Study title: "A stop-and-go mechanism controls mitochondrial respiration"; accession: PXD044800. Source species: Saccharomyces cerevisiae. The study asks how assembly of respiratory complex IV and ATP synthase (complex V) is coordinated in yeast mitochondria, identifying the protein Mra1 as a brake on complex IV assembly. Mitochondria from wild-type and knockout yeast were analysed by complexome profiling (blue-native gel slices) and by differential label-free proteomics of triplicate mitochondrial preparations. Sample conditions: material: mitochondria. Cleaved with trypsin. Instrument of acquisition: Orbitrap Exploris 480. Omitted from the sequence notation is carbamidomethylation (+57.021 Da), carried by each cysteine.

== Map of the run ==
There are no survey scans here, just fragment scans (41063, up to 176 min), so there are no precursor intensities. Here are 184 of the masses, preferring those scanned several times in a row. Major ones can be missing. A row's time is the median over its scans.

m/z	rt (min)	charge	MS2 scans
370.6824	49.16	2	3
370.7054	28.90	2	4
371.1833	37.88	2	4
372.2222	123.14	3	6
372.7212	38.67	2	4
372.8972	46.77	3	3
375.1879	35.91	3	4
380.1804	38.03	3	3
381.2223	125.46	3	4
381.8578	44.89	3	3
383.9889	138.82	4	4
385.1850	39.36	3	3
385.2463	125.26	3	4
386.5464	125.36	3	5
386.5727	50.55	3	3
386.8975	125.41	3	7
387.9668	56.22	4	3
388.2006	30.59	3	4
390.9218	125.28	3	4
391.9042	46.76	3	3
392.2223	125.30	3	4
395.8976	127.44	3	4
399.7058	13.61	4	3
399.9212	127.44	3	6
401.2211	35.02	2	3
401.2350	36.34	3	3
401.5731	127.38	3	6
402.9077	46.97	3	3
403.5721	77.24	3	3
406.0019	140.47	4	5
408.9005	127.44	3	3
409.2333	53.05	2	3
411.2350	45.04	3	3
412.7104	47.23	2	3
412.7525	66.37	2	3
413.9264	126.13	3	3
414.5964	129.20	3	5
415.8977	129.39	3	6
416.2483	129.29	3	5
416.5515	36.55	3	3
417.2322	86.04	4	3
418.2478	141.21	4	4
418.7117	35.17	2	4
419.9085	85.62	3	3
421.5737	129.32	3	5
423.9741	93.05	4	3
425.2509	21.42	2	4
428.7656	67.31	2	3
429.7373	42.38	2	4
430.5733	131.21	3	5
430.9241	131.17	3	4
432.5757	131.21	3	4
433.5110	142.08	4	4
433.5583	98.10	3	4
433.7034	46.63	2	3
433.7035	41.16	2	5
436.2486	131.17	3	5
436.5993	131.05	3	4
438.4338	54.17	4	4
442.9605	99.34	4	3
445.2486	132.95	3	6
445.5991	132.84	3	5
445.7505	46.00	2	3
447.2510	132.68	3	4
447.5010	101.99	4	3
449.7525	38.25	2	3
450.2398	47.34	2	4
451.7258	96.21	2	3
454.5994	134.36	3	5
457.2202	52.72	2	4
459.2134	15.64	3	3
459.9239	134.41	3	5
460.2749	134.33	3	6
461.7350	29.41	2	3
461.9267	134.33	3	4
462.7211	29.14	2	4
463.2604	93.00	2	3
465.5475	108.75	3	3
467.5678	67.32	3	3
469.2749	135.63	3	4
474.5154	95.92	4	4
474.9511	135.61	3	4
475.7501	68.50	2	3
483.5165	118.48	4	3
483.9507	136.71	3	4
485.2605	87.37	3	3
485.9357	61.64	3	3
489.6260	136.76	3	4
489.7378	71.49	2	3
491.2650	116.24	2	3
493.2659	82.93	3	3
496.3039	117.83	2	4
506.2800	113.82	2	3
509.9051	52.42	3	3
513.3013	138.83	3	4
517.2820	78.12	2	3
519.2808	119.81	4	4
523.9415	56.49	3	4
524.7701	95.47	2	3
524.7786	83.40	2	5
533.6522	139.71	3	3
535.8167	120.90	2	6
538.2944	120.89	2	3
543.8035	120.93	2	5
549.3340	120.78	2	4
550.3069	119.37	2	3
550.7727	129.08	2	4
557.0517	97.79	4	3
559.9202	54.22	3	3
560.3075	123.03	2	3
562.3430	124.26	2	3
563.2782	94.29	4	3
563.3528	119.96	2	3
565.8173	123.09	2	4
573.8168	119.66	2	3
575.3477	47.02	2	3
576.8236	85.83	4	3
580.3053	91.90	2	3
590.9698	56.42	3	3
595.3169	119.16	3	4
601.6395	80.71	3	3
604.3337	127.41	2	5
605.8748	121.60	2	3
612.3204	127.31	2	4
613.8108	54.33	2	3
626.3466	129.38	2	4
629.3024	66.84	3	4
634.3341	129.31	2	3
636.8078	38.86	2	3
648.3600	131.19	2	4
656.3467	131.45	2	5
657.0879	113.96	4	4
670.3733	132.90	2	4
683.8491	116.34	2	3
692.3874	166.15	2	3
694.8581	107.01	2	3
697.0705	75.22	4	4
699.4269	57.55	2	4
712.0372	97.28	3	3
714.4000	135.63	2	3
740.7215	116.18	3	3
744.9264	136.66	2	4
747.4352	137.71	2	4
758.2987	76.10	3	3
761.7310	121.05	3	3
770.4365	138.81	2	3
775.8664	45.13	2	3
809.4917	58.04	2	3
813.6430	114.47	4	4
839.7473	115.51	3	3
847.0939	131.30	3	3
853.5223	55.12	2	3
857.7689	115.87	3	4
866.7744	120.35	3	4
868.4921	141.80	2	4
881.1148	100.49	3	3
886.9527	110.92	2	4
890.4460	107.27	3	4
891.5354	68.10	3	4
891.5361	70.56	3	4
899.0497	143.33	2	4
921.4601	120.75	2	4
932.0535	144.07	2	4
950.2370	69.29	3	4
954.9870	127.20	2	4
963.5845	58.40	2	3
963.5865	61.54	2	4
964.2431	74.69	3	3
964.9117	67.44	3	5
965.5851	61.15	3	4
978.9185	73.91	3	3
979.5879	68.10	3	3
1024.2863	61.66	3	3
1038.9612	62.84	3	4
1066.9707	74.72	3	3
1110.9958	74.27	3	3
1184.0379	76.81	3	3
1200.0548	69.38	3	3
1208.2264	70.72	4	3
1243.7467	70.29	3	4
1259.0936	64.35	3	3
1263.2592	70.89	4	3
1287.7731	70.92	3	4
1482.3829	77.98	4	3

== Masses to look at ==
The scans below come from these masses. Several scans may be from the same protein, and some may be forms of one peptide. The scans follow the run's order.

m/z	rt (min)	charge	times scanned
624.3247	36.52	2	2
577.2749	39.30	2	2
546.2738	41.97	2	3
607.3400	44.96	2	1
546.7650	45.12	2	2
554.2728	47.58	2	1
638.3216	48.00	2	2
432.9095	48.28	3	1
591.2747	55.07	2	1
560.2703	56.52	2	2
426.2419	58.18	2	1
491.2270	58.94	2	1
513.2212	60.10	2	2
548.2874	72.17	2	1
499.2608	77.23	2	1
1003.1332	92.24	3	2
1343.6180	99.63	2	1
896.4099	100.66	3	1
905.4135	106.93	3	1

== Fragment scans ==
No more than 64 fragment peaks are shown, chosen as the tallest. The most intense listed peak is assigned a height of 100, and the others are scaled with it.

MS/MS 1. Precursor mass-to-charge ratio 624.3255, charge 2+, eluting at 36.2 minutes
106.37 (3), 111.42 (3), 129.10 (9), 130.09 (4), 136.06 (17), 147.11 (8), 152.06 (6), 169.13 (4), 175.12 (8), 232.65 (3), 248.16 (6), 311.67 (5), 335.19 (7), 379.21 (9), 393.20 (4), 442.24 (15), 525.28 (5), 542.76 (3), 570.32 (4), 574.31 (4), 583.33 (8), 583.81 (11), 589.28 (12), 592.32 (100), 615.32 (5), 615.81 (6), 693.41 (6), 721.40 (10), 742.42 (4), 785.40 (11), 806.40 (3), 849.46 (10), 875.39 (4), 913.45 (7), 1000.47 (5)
Candidates: {"RGLDM(ox)PVQSTK": 0.99}
Labelled peaks:
- y1-H2O, 129.10
- y1-NH3, 130.09
- y1, 147.11
- y2, 248.16
- y3, 335.19
- b7 2+, 393.20
- b4, 442.24
- b5-CH4SO, 525.28
- b10-NH3 2+, 542.76
- b5, 589.28
- prec-CH4SO 2+, 592.32
- prec-H2O 2+, 615.32
- prec-NH3 2+, 615.81
- b7-CH4SO, 721.40
- b7, 785.40
- y7, 806.40
- b8-CH4SO, 849.46
- b8, 913.45
- b9, 1000.47

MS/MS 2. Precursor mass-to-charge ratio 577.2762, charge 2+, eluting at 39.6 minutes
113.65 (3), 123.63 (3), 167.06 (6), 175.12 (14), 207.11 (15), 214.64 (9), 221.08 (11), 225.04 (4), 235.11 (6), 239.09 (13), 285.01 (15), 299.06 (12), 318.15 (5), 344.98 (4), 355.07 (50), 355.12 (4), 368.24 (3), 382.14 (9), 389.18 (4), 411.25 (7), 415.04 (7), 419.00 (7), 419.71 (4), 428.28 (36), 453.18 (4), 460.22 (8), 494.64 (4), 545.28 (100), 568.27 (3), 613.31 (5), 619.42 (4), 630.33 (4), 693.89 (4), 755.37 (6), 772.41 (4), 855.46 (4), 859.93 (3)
Candidates: {"SFM(ox)AASDPRR": 0.99}
Labelled peaks:
- y1, 175.12
- a2, 207.11
- b2, 235.11
- b3-CH4SO, 318.15
- b3, 382.14
- b4-CH4SO, 389.18
- y3-NH3, 411.25
- y3, 428.28
- b4, 453.18
- y8 2+, 460.22
- prec-CH4SO 2+, 545.28
- prec-H2O 2+, 568.27
- y5-NH3, 613.31
- y5, 630.33
- y7-NH3, 755.37
- y7, 772.41

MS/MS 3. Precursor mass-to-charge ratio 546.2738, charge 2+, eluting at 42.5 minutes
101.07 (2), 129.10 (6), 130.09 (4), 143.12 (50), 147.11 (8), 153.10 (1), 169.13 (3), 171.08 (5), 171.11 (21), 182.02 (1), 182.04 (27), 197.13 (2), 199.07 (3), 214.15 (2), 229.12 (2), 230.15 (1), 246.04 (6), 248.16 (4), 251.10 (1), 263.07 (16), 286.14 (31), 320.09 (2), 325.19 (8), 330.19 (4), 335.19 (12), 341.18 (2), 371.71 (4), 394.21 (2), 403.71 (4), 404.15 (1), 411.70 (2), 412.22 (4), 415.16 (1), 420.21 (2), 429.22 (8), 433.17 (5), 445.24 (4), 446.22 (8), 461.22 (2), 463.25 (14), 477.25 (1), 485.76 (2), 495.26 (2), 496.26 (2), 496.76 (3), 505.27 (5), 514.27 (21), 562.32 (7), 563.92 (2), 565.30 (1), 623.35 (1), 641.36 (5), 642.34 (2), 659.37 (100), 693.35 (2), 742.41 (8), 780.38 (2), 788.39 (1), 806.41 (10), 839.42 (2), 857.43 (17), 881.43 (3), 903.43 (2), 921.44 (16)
Against scan 1, this peptide measures about 156.10 Da lighter. The peaks in common include that scan's y1, y2, y3 and y7. Moved by the same mass: scan 1's b4 to 286.14 (b3 here), b5 to 433.17 (b4 here).
Candidates: {"GLDM(ox)PVQSTK": 0.99}
Labelled peaks:
- Imm-Q, 101.07
- y1-H2O, 129.10
- y1-NH3, 130.09
- a2, 143.12
- y1, 147.11
- b2-H2O, 153.10
- int PV-CO, 169.13
- b2, 171.11
- int PV, 197.13
- int LD, 229.12
- y2-H2O, 230.15
- y2, 248.16
- int DM(ox), 263.07
- b3, 286.14
- int PVQ, 325.19
- y6 2+, 330.19
- y3, 335.19
- y7-CH4SO 2+, 371.71
- y7 2+, 403.71
- int PVQS, 412.22
- b4-H2O, 415.16
- y8-CH4SO 2+, 429.22
- b4, 433.17
- y4-H2O, 445.24
- y4-NH3, 446.22
- y8 2+, 461.22
- y4, 463.25
- prec-CH4SO 2+, 514.27
- y5, 562.32
- b6-CH4SO, 565.30
- y6-H2O, 641.36
- y6-NH3, 642.34
- y6, 659.37
- y7-CH4SO, 742.41
- b8-CH4SO, 780.38
- y7-H2O, 788.39
- y7, 806.41
- y8-CH4SO, 857.43
- b9-CH4SO, 881.43
- y8-H2O, 903.43
- y8, 921.44

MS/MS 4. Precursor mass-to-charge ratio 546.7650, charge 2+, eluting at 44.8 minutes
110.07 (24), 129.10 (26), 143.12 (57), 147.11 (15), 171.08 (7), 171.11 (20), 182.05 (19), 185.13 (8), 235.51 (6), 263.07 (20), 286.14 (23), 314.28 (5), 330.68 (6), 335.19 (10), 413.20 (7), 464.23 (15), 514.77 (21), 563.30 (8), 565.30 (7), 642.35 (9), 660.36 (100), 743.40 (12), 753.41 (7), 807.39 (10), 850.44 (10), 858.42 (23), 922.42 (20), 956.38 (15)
Compared with scan 3, the neutral mass is about 0.98 Da heavier. Recurring here: that scan's b2, b3, y1 and y3. Moved by the same mass, divided by the ion's charge: that scan's y4 to 464.23, y5 to 563.30, y6 to 660.36, y6 2+ to 330.68, y7 to 807.39.
Candidates: {"GLDM(ox)PVQ(deam)STK": 0.99}
Labelled peaks:
- y1-H2O, 129.10
- a2, 143.12
- y1, 147.11
- b2, 171.11
- int DM(ox), 263.07
- b3, 286.14
- y6 2+, 330.68
- y3, 335.19
- int PVQ(deam)S, 413.20
- y4, 464.23
- prec-CH4SO 2+, 514.77
- y5, 563.30
- b6-CH4SO, 565.30
- y6-H2O, 642.35
- y6, 660.36
- y7-CH4SO, 743.40
- y7, 807.39
- y8-CH4SO, 858.42
- y8, 922.42

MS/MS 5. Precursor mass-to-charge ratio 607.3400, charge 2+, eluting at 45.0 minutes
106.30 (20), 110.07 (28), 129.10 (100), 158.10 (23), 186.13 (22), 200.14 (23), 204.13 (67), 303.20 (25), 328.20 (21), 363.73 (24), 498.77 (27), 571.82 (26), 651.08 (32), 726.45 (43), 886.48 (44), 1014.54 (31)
Candidates: {"AKQCPNVLVGK": 0.99}
Labelled peaks:
- y1-H2O, 129.10
- b2, 200.14
- y2, 204.13
- y3, 303.20
- b3, 328.20
- y7 2+, 363.73
- y10 2+, 571.82
- y7, 726.45
- y8, 886.48
- y9, 1014.54

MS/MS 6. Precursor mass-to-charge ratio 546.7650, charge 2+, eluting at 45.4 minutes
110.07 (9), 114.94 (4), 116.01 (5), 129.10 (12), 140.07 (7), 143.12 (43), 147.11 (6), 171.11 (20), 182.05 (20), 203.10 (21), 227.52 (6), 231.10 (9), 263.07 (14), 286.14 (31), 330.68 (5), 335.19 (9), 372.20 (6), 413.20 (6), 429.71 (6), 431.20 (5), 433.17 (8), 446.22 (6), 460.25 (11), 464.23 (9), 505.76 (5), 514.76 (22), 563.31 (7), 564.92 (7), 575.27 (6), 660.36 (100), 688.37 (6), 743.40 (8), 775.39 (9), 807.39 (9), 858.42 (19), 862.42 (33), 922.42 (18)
The same precursor as scan 4. Recurring here: scan 4's y1, y3, y4, y5, y6, y6 2+, y7 and y8.
Candidates: {"GLDM(ox)PVQ(deam)STK": 0.99}
Labelled peaks:
- y1-H2O, 129.10
- a2, 143.12
- y1, 147.11
- b2, 171.11
- int DM(ox), 263.07
- b3, 286.14
- y6 2+, 330.68
- y3, 335.19
- b4, 433.17
- y4-H2O, 446.22
- y4, 464.23
- prec-CH4SO 2+, 514.76
- y5, 563.31
- y6, 660.36
- y7, 807.39
- y8-CH4SO, 858.42
- y8, 922.42

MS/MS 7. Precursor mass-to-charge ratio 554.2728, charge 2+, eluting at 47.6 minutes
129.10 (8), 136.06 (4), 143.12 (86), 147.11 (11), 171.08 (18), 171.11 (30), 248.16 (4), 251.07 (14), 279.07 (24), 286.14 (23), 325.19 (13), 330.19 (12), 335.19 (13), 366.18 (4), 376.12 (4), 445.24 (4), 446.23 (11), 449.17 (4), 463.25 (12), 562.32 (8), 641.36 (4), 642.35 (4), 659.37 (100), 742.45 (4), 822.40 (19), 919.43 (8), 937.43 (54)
Relative to scan 3, the neutral mass is about 16.00 Da heavier. Recurring here: scan 3's b3, y1, y2, y3, y4, y5, y6 and y6 2+. Moved by the same mass: that scan's b4 to 449.17, y7 to 822.40, y8 to 937.43.
Candidates: {"GLDM(diox)PVQSTK": 0.90}
Labelled peaks:
- y1-H2O, 129.10
- a2, 143.12
- y1, 147.11
- b2, 171.11
- y2, 248.16
- int DM(diox)-CO, 251.07
- int DM(diox), 279.07
- b3, 286.14
- int PVQ, 325.19
- y6 2+, 330.19
- y3, 335.19
- int DM(diox)P, 376.12
- y4-H2O, 445.24
- y4-NH3, 446.23
- b4, 449.17
- y4, 463.25
- y5, 562.32
- y6-H2O, 641.36
- y6-NH3, 642.35
- y6, 659.37
- y7, 822.40
- y8-H2O, 919.43
- y8, 937.43

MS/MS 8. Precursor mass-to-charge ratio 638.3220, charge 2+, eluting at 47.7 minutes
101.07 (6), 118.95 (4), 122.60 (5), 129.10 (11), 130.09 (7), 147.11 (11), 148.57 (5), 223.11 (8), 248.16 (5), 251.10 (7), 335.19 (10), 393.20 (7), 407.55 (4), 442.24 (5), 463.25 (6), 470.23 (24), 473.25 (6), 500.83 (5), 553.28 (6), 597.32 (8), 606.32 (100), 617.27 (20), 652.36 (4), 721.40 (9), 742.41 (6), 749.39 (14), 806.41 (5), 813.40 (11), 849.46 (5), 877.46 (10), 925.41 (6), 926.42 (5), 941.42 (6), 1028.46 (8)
Relative to scan 1, this peptide measures about 27.99 Da heavier. Shared peaks include that scan's y1, y2, y3 and y7. Moved by the same mass: scan 1's b4 to 470.23, b5 to 617.27, b7 to 813.40, b9 to 1028.46.
Candidates: {"(fo)-RGLDM(ox)PVQSTK": 0.80}
Labelled peaks:
- Imm-Q, 101.07
- y1-H2O, 129.10
- y1-NH3, 130.09
- y1, 147.11
- y2, 248.16
- y3, 335.19
- y4, 463.25
- b4, 470.23
- prec-CH4SO 2+, 606.32
- b5, 617.27
- y7-CH4SO, 742.41
- b7-CH4SO, 749.39
- y7, 806.41
- b7, 813.40
- b8-CH4SO, 877.46
- b9, 1028.46

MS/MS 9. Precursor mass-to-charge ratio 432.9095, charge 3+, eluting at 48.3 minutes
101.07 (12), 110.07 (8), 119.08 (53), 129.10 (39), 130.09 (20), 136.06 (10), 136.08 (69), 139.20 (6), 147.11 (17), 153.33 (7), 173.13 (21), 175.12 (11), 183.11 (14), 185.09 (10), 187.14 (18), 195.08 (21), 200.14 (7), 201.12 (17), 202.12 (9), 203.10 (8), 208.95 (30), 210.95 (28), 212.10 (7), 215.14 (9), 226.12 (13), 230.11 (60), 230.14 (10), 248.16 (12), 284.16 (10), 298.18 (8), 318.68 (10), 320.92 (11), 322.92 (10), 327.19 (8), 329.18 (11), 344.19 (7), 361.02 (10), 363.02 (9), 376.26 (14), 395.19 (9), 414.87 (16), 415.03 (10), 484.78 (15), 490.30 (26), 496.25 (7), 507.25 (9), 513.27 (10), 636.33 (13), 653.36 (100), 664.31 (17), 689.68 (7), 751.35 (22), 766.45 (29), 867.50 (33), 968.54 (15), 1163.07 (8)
Candidates: {"TQVTTIYNKTK": 0.99}
Labelled peaks:
- Imm-Q, 101.07
- y1-H2O, 129.10
- y1-NH3, 130.09
- Imm-Y, 136.08
- y1, 147.11
- int VT-CO, 173.13
- int VT-H2O, 183.11
- int TT-H2O, 185.09
- int TI-CO, 187.14
- int VT, 201.12
- a2, 202.12
- int TT, 203.10
- b2-H2O, 212.10
- int TI, 215.14
- b2, 230.11
- y2, 248.16
- y5-NH3 2+, 318.68
- y5 2+, 327.19
- b3, 329.18
- int NKT, 344.19
- y3, 376.26
- y8 2+, 484.78
- y4, 490.30
- b5-H2O, 513.27
- y5-NH3, 636.33
- y5, 653.36
- y6, 766.45
- y7, 867.50
- y8, 968.54

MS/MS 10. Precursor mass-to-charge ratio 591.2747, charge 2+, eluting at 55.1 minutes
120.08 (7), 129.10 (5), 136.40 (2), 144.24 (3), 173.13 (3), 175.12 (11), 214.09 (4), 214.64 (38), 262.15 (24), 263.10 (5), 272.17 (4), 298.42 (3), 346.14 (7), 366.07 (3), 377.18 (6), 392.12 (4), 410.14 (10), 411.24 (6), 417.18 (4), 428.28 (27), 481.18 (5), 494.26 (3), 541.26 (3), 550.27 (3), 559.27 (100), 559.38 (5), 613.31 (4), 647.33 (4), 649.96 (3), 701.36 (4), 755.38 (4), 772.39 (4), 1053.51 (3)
Compared with scan 2, this peptide measures about 28.00 Da heavier. Recurring here: that scan's y1, y3 and y7. Moved by the same mass: scan 2's b2 to 263.10, b3 to 410.14, b4 to 481.18.
Candidates: {"(fo)-SFM(ox)AASDPRR": 0.85}
Labelled peaks:
- Imm-F, 120.08
- y1, 175.12
- b2, 263.10
- b3-CH4SO, 346.14
- b3-H2O, 392.12
- b3, 410.14
- y3-NH3, 411.24
- b4-CH4SO, 417.18
- y3, 428.28
- b4, 481.18
- prec-CH4SO 2+, 559.27
- y5-NH3, 613.31
- y6, 701.36
- y7-NH3, 755.38
- y7, 772.39

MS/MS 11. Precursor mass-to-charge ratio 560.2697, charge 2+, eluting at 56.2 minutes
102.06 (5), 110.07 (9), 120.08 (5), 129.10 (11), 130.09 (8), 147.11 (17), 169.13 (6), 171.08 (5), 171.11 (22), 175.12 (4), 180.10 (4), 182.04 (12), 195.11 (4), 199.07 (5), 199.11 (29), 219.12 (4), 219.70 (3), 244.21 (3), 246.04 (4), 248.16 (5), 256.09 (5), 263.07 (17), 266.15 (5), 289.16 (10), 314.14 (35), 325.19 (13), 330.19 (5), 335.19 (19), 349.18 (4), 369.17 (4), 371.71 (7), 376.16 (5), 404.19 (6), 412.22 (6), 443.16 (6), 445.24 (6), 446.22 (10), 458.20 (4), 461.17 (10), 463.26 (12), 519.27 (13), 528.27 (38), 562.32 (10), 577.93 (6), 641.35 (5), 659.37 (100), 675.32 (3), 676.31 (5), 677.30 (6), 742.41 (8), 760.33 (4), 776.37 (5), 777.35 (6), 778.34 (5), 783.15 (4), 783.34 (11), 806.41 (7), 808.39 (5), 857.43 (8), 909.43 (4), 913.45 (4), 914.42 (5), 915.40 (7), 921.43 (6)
Compared with scan 3, the neutral mass is about 27.99 Da heavier. Shared peaks include that scan's y2, y3, y4, y5, y6, y6 2+, y7 and y8. Moved by the same mass: scan 3's b2 to 199.11, b3 to 314.14, b4 to 461.17.
Candidates: {"(fo)-GLDM(ox)PVQSTK": 0.90}
Labelled peaks:
- y1-H2O, 129.10
- y1-NH3, 130.09
- y1, 147.11
- a2, 171.11
- b2, 199.11
- y2, 248.16
- int DM(ox), 263.07
- b3, 314.14
- int PVQ, 325.19
- y6 2+, 330.19
- y3, 335.19
- int LDM(ox), 376.16
- int PVQS, 412.22
- b4-H2O, 443.16
- y4-H2O, 445.24
- y4-NH3, 446.22
- b4, 461.17
- y4, 463.26
- prec-CH4SO 2+, 528.27
- y5, 562.32
- y6, 659.37
- y7-CH4SO, 742.41
- y7, 806.41
- b8-CH4SO, 808.39
- b9-CH4SO, 909.43
- y8, 921.43

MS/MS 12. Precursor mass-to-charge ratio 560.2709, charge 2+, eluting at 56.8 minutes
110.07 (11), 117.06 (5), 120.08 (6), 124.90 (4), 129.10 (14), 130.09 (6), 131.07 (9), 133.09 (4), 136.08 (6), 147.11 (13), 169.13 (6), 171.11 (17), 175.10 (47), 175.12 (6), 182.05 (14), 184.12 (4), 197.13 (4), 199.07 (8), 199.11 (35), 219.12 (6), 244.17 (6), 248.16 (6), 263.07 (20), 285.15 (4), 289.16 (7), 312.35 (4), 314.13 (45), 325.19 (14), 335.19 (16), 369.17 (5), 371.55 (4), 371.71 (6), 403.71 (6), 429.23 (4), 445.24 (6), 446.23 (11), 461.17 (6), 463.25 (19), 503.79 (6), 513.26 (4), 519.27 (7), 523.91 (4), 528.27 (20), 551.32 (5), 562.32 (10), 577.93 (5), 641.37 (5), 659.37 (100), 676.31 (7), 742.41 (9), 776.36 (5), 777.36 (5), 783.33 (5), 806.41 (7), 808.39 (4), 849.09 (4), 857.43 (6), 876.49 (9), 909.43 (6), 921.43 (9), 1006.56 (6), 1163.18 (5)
Same precursor as scan 11. Shared peaks include scan 11's y1, y2, y3, y4, y5, y6, y7 and y8.
Candidates: {"(fo)-GLDM(ox)PVQSTK": 0.90}
Labelled peaks:
- y1-H2O, 129.10
- y1-NH3, 130.09
- y1, 147.11
- int PV-CO, 169.13
- a2, 171.11
- int PV, 197.13
- b2, 199.11
- y2, 248.16
- int DM(ox), 263.07
- b3, 314.13
- int PVQ, 325.19
- y3, 335.19
- y7-CH4SO 2+, 371.71
- y7 2+, 403.71
- y4-H2O, 445.24
- y4-NH3, 446.23
- b4, 461.17
- y4, 463.25
- prec-CH4SO 2+, 528.27
- y5, 562.32
- y6, 659.37
- y7-CH4SO, 742.41
- y7, 806.41
- b8-CH4SO, 808.39
- b9-CH4SO, 909.43
- y8, 921.43

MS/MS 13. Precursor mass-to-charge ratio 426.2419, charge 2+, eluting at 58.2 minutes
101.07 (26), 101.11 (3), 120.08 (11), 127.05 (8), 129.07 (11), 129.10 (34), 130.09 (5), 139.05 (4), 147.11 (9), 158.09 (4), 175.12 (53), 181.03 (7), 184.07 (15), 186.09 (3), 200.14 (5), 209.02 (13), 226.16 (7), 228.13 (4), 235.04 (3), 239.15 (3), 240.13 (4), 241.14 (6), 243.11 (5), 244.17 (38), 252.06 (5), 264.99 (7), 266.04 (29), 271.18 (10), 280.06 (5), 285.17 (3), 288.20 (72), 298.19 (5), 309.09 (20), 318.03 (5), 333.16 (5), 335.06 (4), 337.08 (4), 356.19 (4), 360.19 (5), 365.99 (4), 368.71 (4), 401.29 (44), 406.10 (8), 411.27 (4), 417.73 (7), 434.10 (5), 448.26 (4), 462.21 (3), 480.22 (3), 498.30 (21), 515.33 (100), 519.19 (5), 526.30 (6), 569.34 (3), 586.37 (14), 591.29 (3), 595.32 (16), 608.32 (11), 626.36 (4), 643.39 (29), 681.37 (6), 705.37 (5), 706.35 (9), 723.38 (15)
Candidates: {"KQFGFPK": 0.99}
Labelled peaks:
- Imm-Q, 101.07
- a1, 101.11
- Imm-F, 120.08
- y1-H2O, 129.10
- y1-NH3, 130.09
- y1, 147.11
- y2-H2O, 226.16
- b2-H2O, 239.15
- b2-NH3, 240.13
- y2, 244.17
- prec-NH3 2+, 417.73
- y4, 448.26
- b5-NH3, 591.29
- y5, 595.32
- b5, 608.32
- b6, 705.37
- y6-NH3, 706.35
- y6, 723.38

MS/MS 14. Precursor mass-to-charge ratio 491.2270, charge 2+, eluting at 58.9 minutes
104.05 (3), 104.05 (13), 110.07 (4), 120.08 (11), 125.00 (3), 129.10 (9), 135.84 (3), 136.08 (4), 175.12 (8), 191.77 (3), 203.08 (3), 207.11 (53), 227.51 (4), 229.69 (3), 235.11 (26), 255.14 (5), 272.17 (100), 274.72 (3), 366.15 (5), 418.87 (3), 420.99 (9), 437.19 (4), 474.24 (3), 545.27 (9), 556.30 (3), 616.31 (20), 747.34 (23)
Candidates: {"SFMAASDPR": 0.99}
Labelled peaks:
- Imm-M, 104.05
- Imm-F, 120.08
- y1, 175.12
- int MA, 203.08
- a2, 207.11
- b2, 235.11
- y2-NH3, 255.14
- y2, 272.17
- b3, 366.15
- b4, 437.19
- y4, 474.24
- y5, 545.27
- y6, 616.31
- y7, 747.34

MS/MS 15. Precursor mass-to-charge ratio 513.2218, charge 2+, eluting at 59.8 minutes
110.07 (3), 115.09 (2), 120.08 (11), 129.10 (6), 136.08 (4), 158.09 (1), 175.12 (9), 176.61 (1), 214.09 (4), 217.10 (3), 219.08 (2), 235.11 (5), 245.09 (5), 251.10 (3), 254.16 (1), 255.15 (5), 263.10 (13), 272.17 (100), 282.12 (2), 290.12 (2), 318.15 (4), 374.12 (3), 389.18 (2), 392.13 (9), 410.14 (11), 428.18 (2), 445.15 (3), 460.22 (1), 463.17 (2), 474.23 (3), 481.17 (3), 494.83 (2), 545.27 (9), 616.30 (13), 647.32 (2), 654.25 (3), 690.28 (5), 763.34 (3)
Compared with scan 10, this peptide measures about 156.11 Da lighter. Shared peaks include that scan's b2, b3, b4 and y1. Shifted by that mass: scan 10's y3 to 272.17 (y2 here), y6 to 545.27 (y5 here).
Candidates: {"(fo)-SFM(ox)AASDPR": 0.85, "S(fo)FM(ox)AASDPR": 0.05}
Labelled peaks under the best match:
- Imm-F, 120.08
- y1-NH3, 158.09
- y1, 175.12
- int M(ox)A, 219.08
- a2, 235.11
- b2-H2O, 245.09
- y2-NH3, 255.15
- b2, 263.10
- y2, 272.17
- int M(ox)AA, 290.12
- b3-H2O, 392.13
- b3, 410.14
- b4-H2O, 463.17
- y4, 474.23
- b4, 481.17
- y5, 545.27
- y6, 616.30
- b7-CH4SO, 690.28
- y7, 763.34

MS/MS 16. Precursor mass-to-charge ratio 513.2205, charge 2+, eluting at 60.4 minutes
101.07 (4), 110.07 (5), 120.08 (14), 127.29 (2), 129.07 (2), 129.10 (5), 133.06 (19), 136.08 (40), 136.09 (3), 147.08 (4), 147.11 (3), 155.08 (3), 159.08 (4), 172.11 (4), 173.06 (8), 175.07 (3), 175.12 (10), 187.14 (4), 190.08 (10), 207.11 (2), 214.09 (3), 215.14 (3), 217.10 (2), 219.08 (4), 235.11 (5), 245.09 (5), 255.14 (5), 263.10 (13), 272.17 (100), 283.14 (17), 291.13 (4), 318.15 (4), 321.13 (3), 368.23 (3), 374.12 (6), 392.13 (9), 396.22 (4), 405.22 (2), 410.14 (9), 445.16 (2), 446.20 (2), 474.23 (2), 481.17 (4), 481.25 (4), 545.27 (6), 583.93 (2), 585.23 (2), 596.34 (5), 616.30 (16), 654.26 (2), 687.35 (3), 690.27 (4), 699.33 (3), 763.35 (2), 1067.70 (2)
Same precursor as scan 15. Shared peaks include that scan's b3, b4, y1, y2, y4, y5, y6 and y7.
Candidates: {"(fo)-SFM(ox)AASDPR": 0.85}
Labelled peaks:
- Imm-F, 120.08
- int AS, 159.08
- y1, 175.12
- int M(ox)A, 219.08
- a2, 235.11
- b2-H2O, 245.09
- y2-NH3, 255.14
- b2, 263.10
- y2, 272.17
- b3-H2O, 392.13
- b3, 410.14
- y4, 474.23
- b4, 481.17
- y5, 545.27
- y6, 616.30
- b7-CH4SO, 690.27
- y7, 763.35

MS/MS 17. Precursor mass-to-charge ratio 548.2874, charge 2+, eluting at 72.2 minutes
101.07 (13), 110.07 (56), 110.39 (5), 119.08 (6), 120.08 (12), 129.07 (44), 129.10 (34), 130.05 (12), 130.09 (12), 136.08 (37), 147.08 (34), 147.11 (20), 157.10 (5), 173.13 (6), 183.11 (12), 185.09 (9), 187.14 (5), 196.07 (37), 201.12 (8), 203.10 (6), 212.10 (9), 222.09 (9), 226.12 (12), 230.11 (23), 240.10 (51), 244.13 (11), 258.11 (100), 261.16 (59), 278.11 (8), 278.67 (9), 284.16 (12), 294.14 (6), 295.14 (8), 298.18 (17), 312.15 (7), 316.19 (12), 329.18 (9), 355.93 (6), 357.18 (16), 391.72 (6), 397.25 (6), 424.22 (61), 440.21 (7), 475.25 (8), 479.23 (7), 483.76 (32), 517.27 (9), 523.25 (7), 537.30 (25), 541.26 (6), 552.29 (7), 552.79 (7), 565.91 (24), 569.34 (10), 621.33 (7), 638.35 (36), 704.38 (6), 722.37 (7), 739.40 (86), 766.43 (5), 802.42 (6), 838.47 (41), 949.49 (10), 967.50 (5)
Candidates: {"(fo)-TQVTTIYNK": 0.90}
Labelled peaks:
- Imm-Q, 101.07
- y1-H2O, 129.10
- b1, 130.05
- y1-NH3, 130.09
- Imm-Y, 136.08
- y1, 147.11
- int VT-CO, 173.13
- int VT-H2O, 183.11
- int TT-H2O, 185.09
- int VT, 201.12
- int TT, 203.10
- a2, 230.11
- b2-H2O, 240.10
- y2-NH3, 244.13
- b2, 258.11
- y2, 261.16
- int YN, 278.11
- int TTI-H2O, 298.18
- int TTI, 316.19
- a3, 329.18
- b3, 357.18
- y3, 424.22
- b4-H2O, 440.21
- y8-NH3 2+, 475.25
- y4, 537.30
- b5-H2O, 541.26
- y5-NH3, 621.33
- y5, 638.35
- y6-NH3, 722.37
- y6, 739.40
- y7, 838.47
- y8-NH3, 949.49

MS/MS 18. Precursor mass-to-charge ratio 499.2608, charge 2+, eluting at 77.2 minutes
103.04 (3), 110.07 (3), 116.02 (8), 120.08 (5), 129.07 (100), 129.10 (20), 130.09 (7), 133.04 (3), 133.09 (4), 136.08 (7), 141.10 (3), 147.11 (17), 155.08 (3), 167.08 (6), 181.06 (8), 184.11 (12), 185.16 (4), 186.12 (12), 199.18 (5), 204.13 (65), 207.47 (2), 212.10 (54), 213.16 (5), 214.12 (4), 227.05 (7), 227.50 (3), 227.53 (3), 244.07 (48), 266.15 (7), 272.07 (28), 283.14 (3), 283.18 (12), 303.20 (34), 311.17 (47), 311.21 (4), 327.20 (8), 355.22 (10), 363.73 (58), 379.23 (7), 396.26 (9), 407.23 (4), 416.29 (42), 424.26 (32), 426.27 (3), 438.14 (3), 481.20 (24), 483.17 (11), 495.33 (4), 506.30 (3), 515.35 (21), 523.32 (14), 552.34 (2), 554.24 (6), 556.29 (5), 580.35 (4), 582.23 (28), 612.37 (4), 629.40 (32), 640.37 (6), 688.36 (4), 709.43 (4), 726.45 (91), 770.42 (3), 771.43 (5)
Relative to scan 5, this peptide measures about 216.16 Da lighter. Shared peaks include that scan's y2, y3, y7 and y7 2+.
Candidates: {"(pyro)-QCPNVLVGK": 0.99}
Labelled peaks:
- y1-H2O, 129.10
- y1-NH3, 130.09
- Imm-C(cam), 133.04
- y1, 147.11
- int PN-CO, 184.11
- int VL-CO, 185.16
- y2-H2O, 186.12
- y2, 204.13
- int PN, 212.10
- int VL, 213.16
- int NV, 214.12
- a2, 244.07
- b2, 272.07
- y3, 303.20
- int PNV, 311.17
- int NVL, 327.20
- y7-NH3 2+, 355.22
- y7 2+, 363.73
- y4, 416.29
- int PNVL, 424.26
- int NVLV, 426.27
- b4, 483.17
- y5, 515.35
- int PNVLV, 523.32
- a5, 554.24
- int PNVLVG, 580.35
- b5, 582.23
- y6-NH3, 612.37
- y6, 629.40
- y7, 726.45

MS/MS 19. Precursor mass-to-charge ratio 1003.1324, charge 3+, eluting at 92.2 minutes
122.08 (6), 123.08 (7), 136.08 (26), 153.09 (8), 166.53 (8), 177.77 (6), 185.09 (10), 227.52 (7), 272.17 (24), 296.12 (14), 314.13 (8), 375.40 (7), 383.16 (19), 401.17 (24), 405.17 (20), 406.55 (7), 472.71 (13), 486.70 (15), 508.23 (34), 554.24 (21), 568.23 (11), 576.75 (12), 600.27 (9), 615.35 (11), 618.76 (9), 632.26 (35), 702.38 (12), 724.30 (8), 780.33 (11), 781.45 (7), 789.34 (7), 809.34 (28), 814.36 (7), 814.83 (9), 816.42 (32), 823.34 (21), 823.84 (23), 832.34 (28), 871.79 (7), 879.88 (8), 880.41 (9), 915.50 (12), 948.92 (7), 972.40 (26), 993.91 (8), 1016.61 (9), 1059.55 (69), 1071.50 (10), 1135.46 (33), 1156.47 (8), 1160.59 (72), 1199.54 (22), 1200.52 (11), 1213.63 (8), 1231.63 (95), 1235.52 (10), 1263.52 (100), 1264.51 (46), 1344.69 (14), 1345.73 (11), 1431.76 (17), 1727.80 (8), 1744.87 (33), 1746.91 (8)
Candidates: {"(fo)-HRDAPGM(ox)YYQPSESIATGSVNSETIPR": 0.65, "(fo)-HRDAP(ox)GMYYQPSESIATGSVNSETIPR": 0.20}
Labelled peaks under the best match:
- Imm-Y, 136.08
- int PS, 185.09
- y2, 272.17
- int PSE-H2O, 296.12
- int PSE, 314.13
- int PSES, 401.17
- b7 2+, 405.17
- b8 2+, 486.70
- b4, 508.23
- b9 2+, 568.23
- y5, 615.35
- b10 2+, 632.26
- y6, 702.38
- b12 2+, 724.30
- b13-NH3 2+, 780.33
- b7, 809.34
- y7, 816.42
- b14-H2O 2+, 823.34
- b14-NH3 2+, 823.84
- b14 2+, 832.34
- b15-H2O 2+, 879.88
- y8, 915.50
- b8, 972.40
- y10, 1059.55
- b9, 1135.46
- y11, 1160.59
- y12-H2O, 1213.63
- y12, 1231.63
- b10, 1263.52
- y13, 1344.69
- y14, 1431.76
- y17, 1744.87

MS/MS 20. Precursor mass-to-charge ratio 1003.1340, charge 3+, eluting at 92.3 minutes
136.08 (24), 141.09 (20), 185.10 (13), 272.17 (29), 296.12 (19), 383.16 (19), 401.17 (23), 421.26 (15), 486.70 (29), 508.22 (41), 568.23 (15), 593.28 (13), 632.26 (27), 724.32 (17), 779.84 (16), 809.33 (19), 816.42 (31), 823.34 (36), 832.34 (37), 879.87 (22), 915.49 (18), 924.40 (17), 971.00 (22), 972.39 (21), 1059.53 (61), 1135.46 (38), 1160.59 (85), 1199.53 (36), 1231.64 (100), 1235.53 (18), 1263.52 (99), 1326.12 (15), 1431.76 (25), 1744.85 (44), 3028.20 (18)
Candidates: {"(fo)-HRDAPGM(ox)YYQPSESIATGSVNSETIPR": 0.60, "(fo)-HRDAP(ox)GMYYQPSESIATGSVNSETIPR": 0.25}
Labelled peaks under the best match:
- Imm-Y, 136.08
- y2, 272.17
- int PSES, 401.17
- b8 2+, 486.70
- b4, 508.22
- b9 2+, 568.23
- b10 2+, 632.26
- b12 2+, 724.32
- b7, 809.33
- y7, 816.42
- b14-H2O 2+, 823.34
- b14 2+, 832.34
- b15-H2O 2+, 879.87
- y8, 915.49
- b16 2+, 924.40
- b8, 972.39
- y10, 1059.53
- b9, 1135.46
- y11, 1160.59
- y12, 1231.64
- a10, 1235.53
- b10, 1263.52
- y14, 1431.76
- y17, 1744.85

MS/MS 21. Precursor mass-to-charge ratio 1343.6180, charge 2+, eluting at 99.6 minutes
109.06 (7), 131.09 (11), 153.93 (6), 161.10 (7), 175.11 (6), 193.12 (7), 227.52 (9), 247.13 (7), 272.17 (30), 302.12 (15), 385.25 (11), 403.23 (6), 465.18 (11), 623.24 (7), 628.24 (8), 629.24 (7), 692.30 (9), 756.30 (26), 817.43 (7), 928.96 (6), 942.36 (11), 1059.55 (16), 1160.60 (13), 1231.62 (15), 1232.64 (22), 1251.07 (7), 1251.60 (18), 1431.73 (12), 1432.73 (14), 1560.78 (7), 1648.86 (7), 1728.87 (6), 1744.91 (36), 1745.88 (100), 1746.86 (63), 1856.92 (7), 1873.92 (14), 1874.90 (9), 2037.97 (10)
Candidates: {"DAPGM(ox)YYQPSESIATGSVNSETIPR": 0.90}
Labelled peaks:
- y2, 272.17
- y3, 385.25
- b8, 942.36
- y10, 1059.55
- y11, 1160.60
- y12, 1231.62
- y14, 1431.73
- y14 iso1, 1432.73
- y15, 1560.78

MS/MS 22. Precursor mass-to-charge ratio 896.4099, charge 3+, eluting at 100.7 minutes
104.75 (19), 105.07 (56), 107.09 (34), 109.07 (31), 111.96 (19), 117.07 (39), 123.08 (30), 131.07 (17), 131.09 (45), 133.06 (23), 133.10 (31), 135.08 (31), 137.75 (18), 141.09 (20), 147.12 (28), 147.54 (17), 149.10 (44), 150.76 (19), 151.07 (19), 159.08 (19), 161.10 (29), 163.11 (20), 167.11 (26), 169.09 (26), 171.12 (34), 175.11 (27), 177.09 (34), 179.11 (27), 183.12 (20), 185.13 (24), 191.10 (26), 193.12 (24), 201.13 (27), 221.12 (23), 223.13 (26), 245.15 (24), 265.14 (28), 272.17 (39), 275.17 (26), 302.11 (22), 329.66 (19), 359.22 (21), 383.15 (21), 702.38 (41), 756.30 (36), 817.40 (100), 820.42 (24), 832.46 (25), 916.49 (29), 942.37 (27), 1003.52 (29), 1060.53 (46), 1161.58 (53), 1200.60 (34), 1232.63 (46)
Compared with scan 21, the neutral mass is about 0.99 Da heavier. Recurring here: that scan's b8 and y2. Shifted by that mass: that scan's y10 to 1060.53, y11 to 1161.58, y12 to 1232.63.
Candidates: {"DAPGM(ox)YYQPSESIATGSVN(deam)SETIPR": 0.60, "DAP(ox)GMYYQPSESIATGSVN(deam)SETIPR": 0.30}
Labelled peaks under the best match:
- y2, 272.17
- y6, 702.38
- int PGM(ox)YYQ, 756.30
- y7, 817.40
- y8, 916.49
- b8, 942.37
- y9, 1003.52
- y10, 1060.53
- y11, 1161.58
- y12, 1232.63

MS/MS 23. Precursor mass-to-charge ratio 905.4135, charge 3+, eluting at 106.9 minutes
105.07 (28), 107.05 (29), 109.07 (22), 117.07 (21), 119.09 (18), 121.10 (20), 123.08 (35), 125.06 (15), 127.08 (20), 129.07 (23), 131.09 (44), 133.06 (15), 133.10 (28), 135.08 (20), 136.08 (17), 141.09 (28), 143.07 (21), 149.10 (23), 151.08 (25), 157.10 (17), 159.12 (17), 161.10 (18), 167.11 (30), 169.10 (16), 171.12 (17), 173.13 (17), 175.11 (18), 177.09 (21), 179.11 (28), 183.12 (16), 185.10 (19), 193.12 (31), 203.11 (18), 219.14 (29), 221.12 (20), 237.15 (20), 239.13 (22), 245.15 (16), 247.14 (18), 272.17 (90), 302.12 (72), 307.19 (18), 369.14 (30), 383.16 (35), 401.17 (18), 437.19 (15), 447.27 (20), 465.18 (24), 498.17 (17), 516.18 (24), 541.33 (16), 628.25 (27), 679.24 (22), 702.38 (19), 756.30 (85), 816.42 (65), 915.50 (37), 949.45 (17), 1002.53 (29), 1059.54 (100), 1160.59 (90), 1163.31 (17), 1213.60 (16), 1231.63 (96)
Candidates: {"(fo)-DAPGM(ox)YYQPSESIATGSVNSETIPR": 0.35}
Labelled peaks:
- Imm-Y, 136.08
- y2, 272.17
- int PGM(ox), 302.12
- b4, 369.14
- int PSES, 401.17
- int PGM(ox)Y, 465.18
- b5-H2O, 498.17
- b5, 516.18
- int PGM(ox)YY, 628.25
- b6, 679.24
- y6, 702.38
- int PGM(ox)YYQ, 756.30
- y7, 816.42
- y8, 915.50
- y9, 1002.53
- y10, 1059.54
- y11, 1160.59
- y12-H2O, 1213.60
- y12, 1231.63

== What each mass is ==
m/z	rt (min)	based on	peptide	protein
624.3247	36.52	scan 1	RGLDM(ox)PVQSTK	MRPL20
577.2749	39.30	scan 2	SFM(ox)AASDPRR	MRPL20
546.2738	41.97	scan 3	GLDM(ox)PVQSTK	MRPL20
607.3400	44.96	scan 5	AKQCPNVLVGK	MRPL20
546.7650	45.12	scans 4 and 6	GLDM(ox)PVQ(deam)STK	MRPL20
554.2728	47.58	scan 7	GLDM(diox)PVQSTK	MRPL20
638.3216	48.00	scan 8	(fo)-RGLDM(ox)PVQSTK (uncertain)	MRPL20, if the peptide is right
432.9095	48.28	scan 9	TQVTTIYNKTK	MRPL20
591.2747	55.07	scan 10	(fo)-SFM(ox)AASDPRR	MRPL20
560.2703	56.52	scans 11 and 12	(fo)-GLDM(ox)PVQSTK	MRPL20
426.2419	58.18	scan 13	KQFGFPK	MRPL20
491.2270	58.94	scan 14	SFMAASDPR	MRPL20
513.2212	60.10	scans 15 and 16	(fo)-SFM(ox)AASDPR	MRPL20
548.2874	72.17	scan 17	(fo)-TQVTTIYNK	MRPL20
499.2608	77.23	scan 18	(pyro)-QCPNVLVGK	MRPL20
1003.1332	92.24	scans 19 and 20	(fo)-HRDAPGM(ox)YYQPSESIATGSVNSETIPR (site uncertain)	MRPL20
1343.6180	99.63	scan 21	DAPGM(ox)YYQPSESIATGSVNSETIPR	MRPL20
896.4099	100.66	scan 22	DAPGM(ox)YYQPSESIATGSVN(deam)SETIPR (site uncertain)	MRPL20
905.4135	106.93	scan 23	(fo)-DAPGM(ox)YYQPSESIATGSVNSETIPR (only a guess)	MRPL20, if the peptide is right

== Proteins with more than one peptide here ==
- Scans 1, 2, 3, 4, 5, 6, 7, 9, 10, 11, 12, 13, 14, 15, 16, 17, 18, 19, 20, 21 and 22: 11 peptides of Large ribosomal subunit protein mL58 (MRPL20, P22354). These scans cover residues 19-36 and 47-104 of its 195 residues. Scans 8 and 23 may belong here too.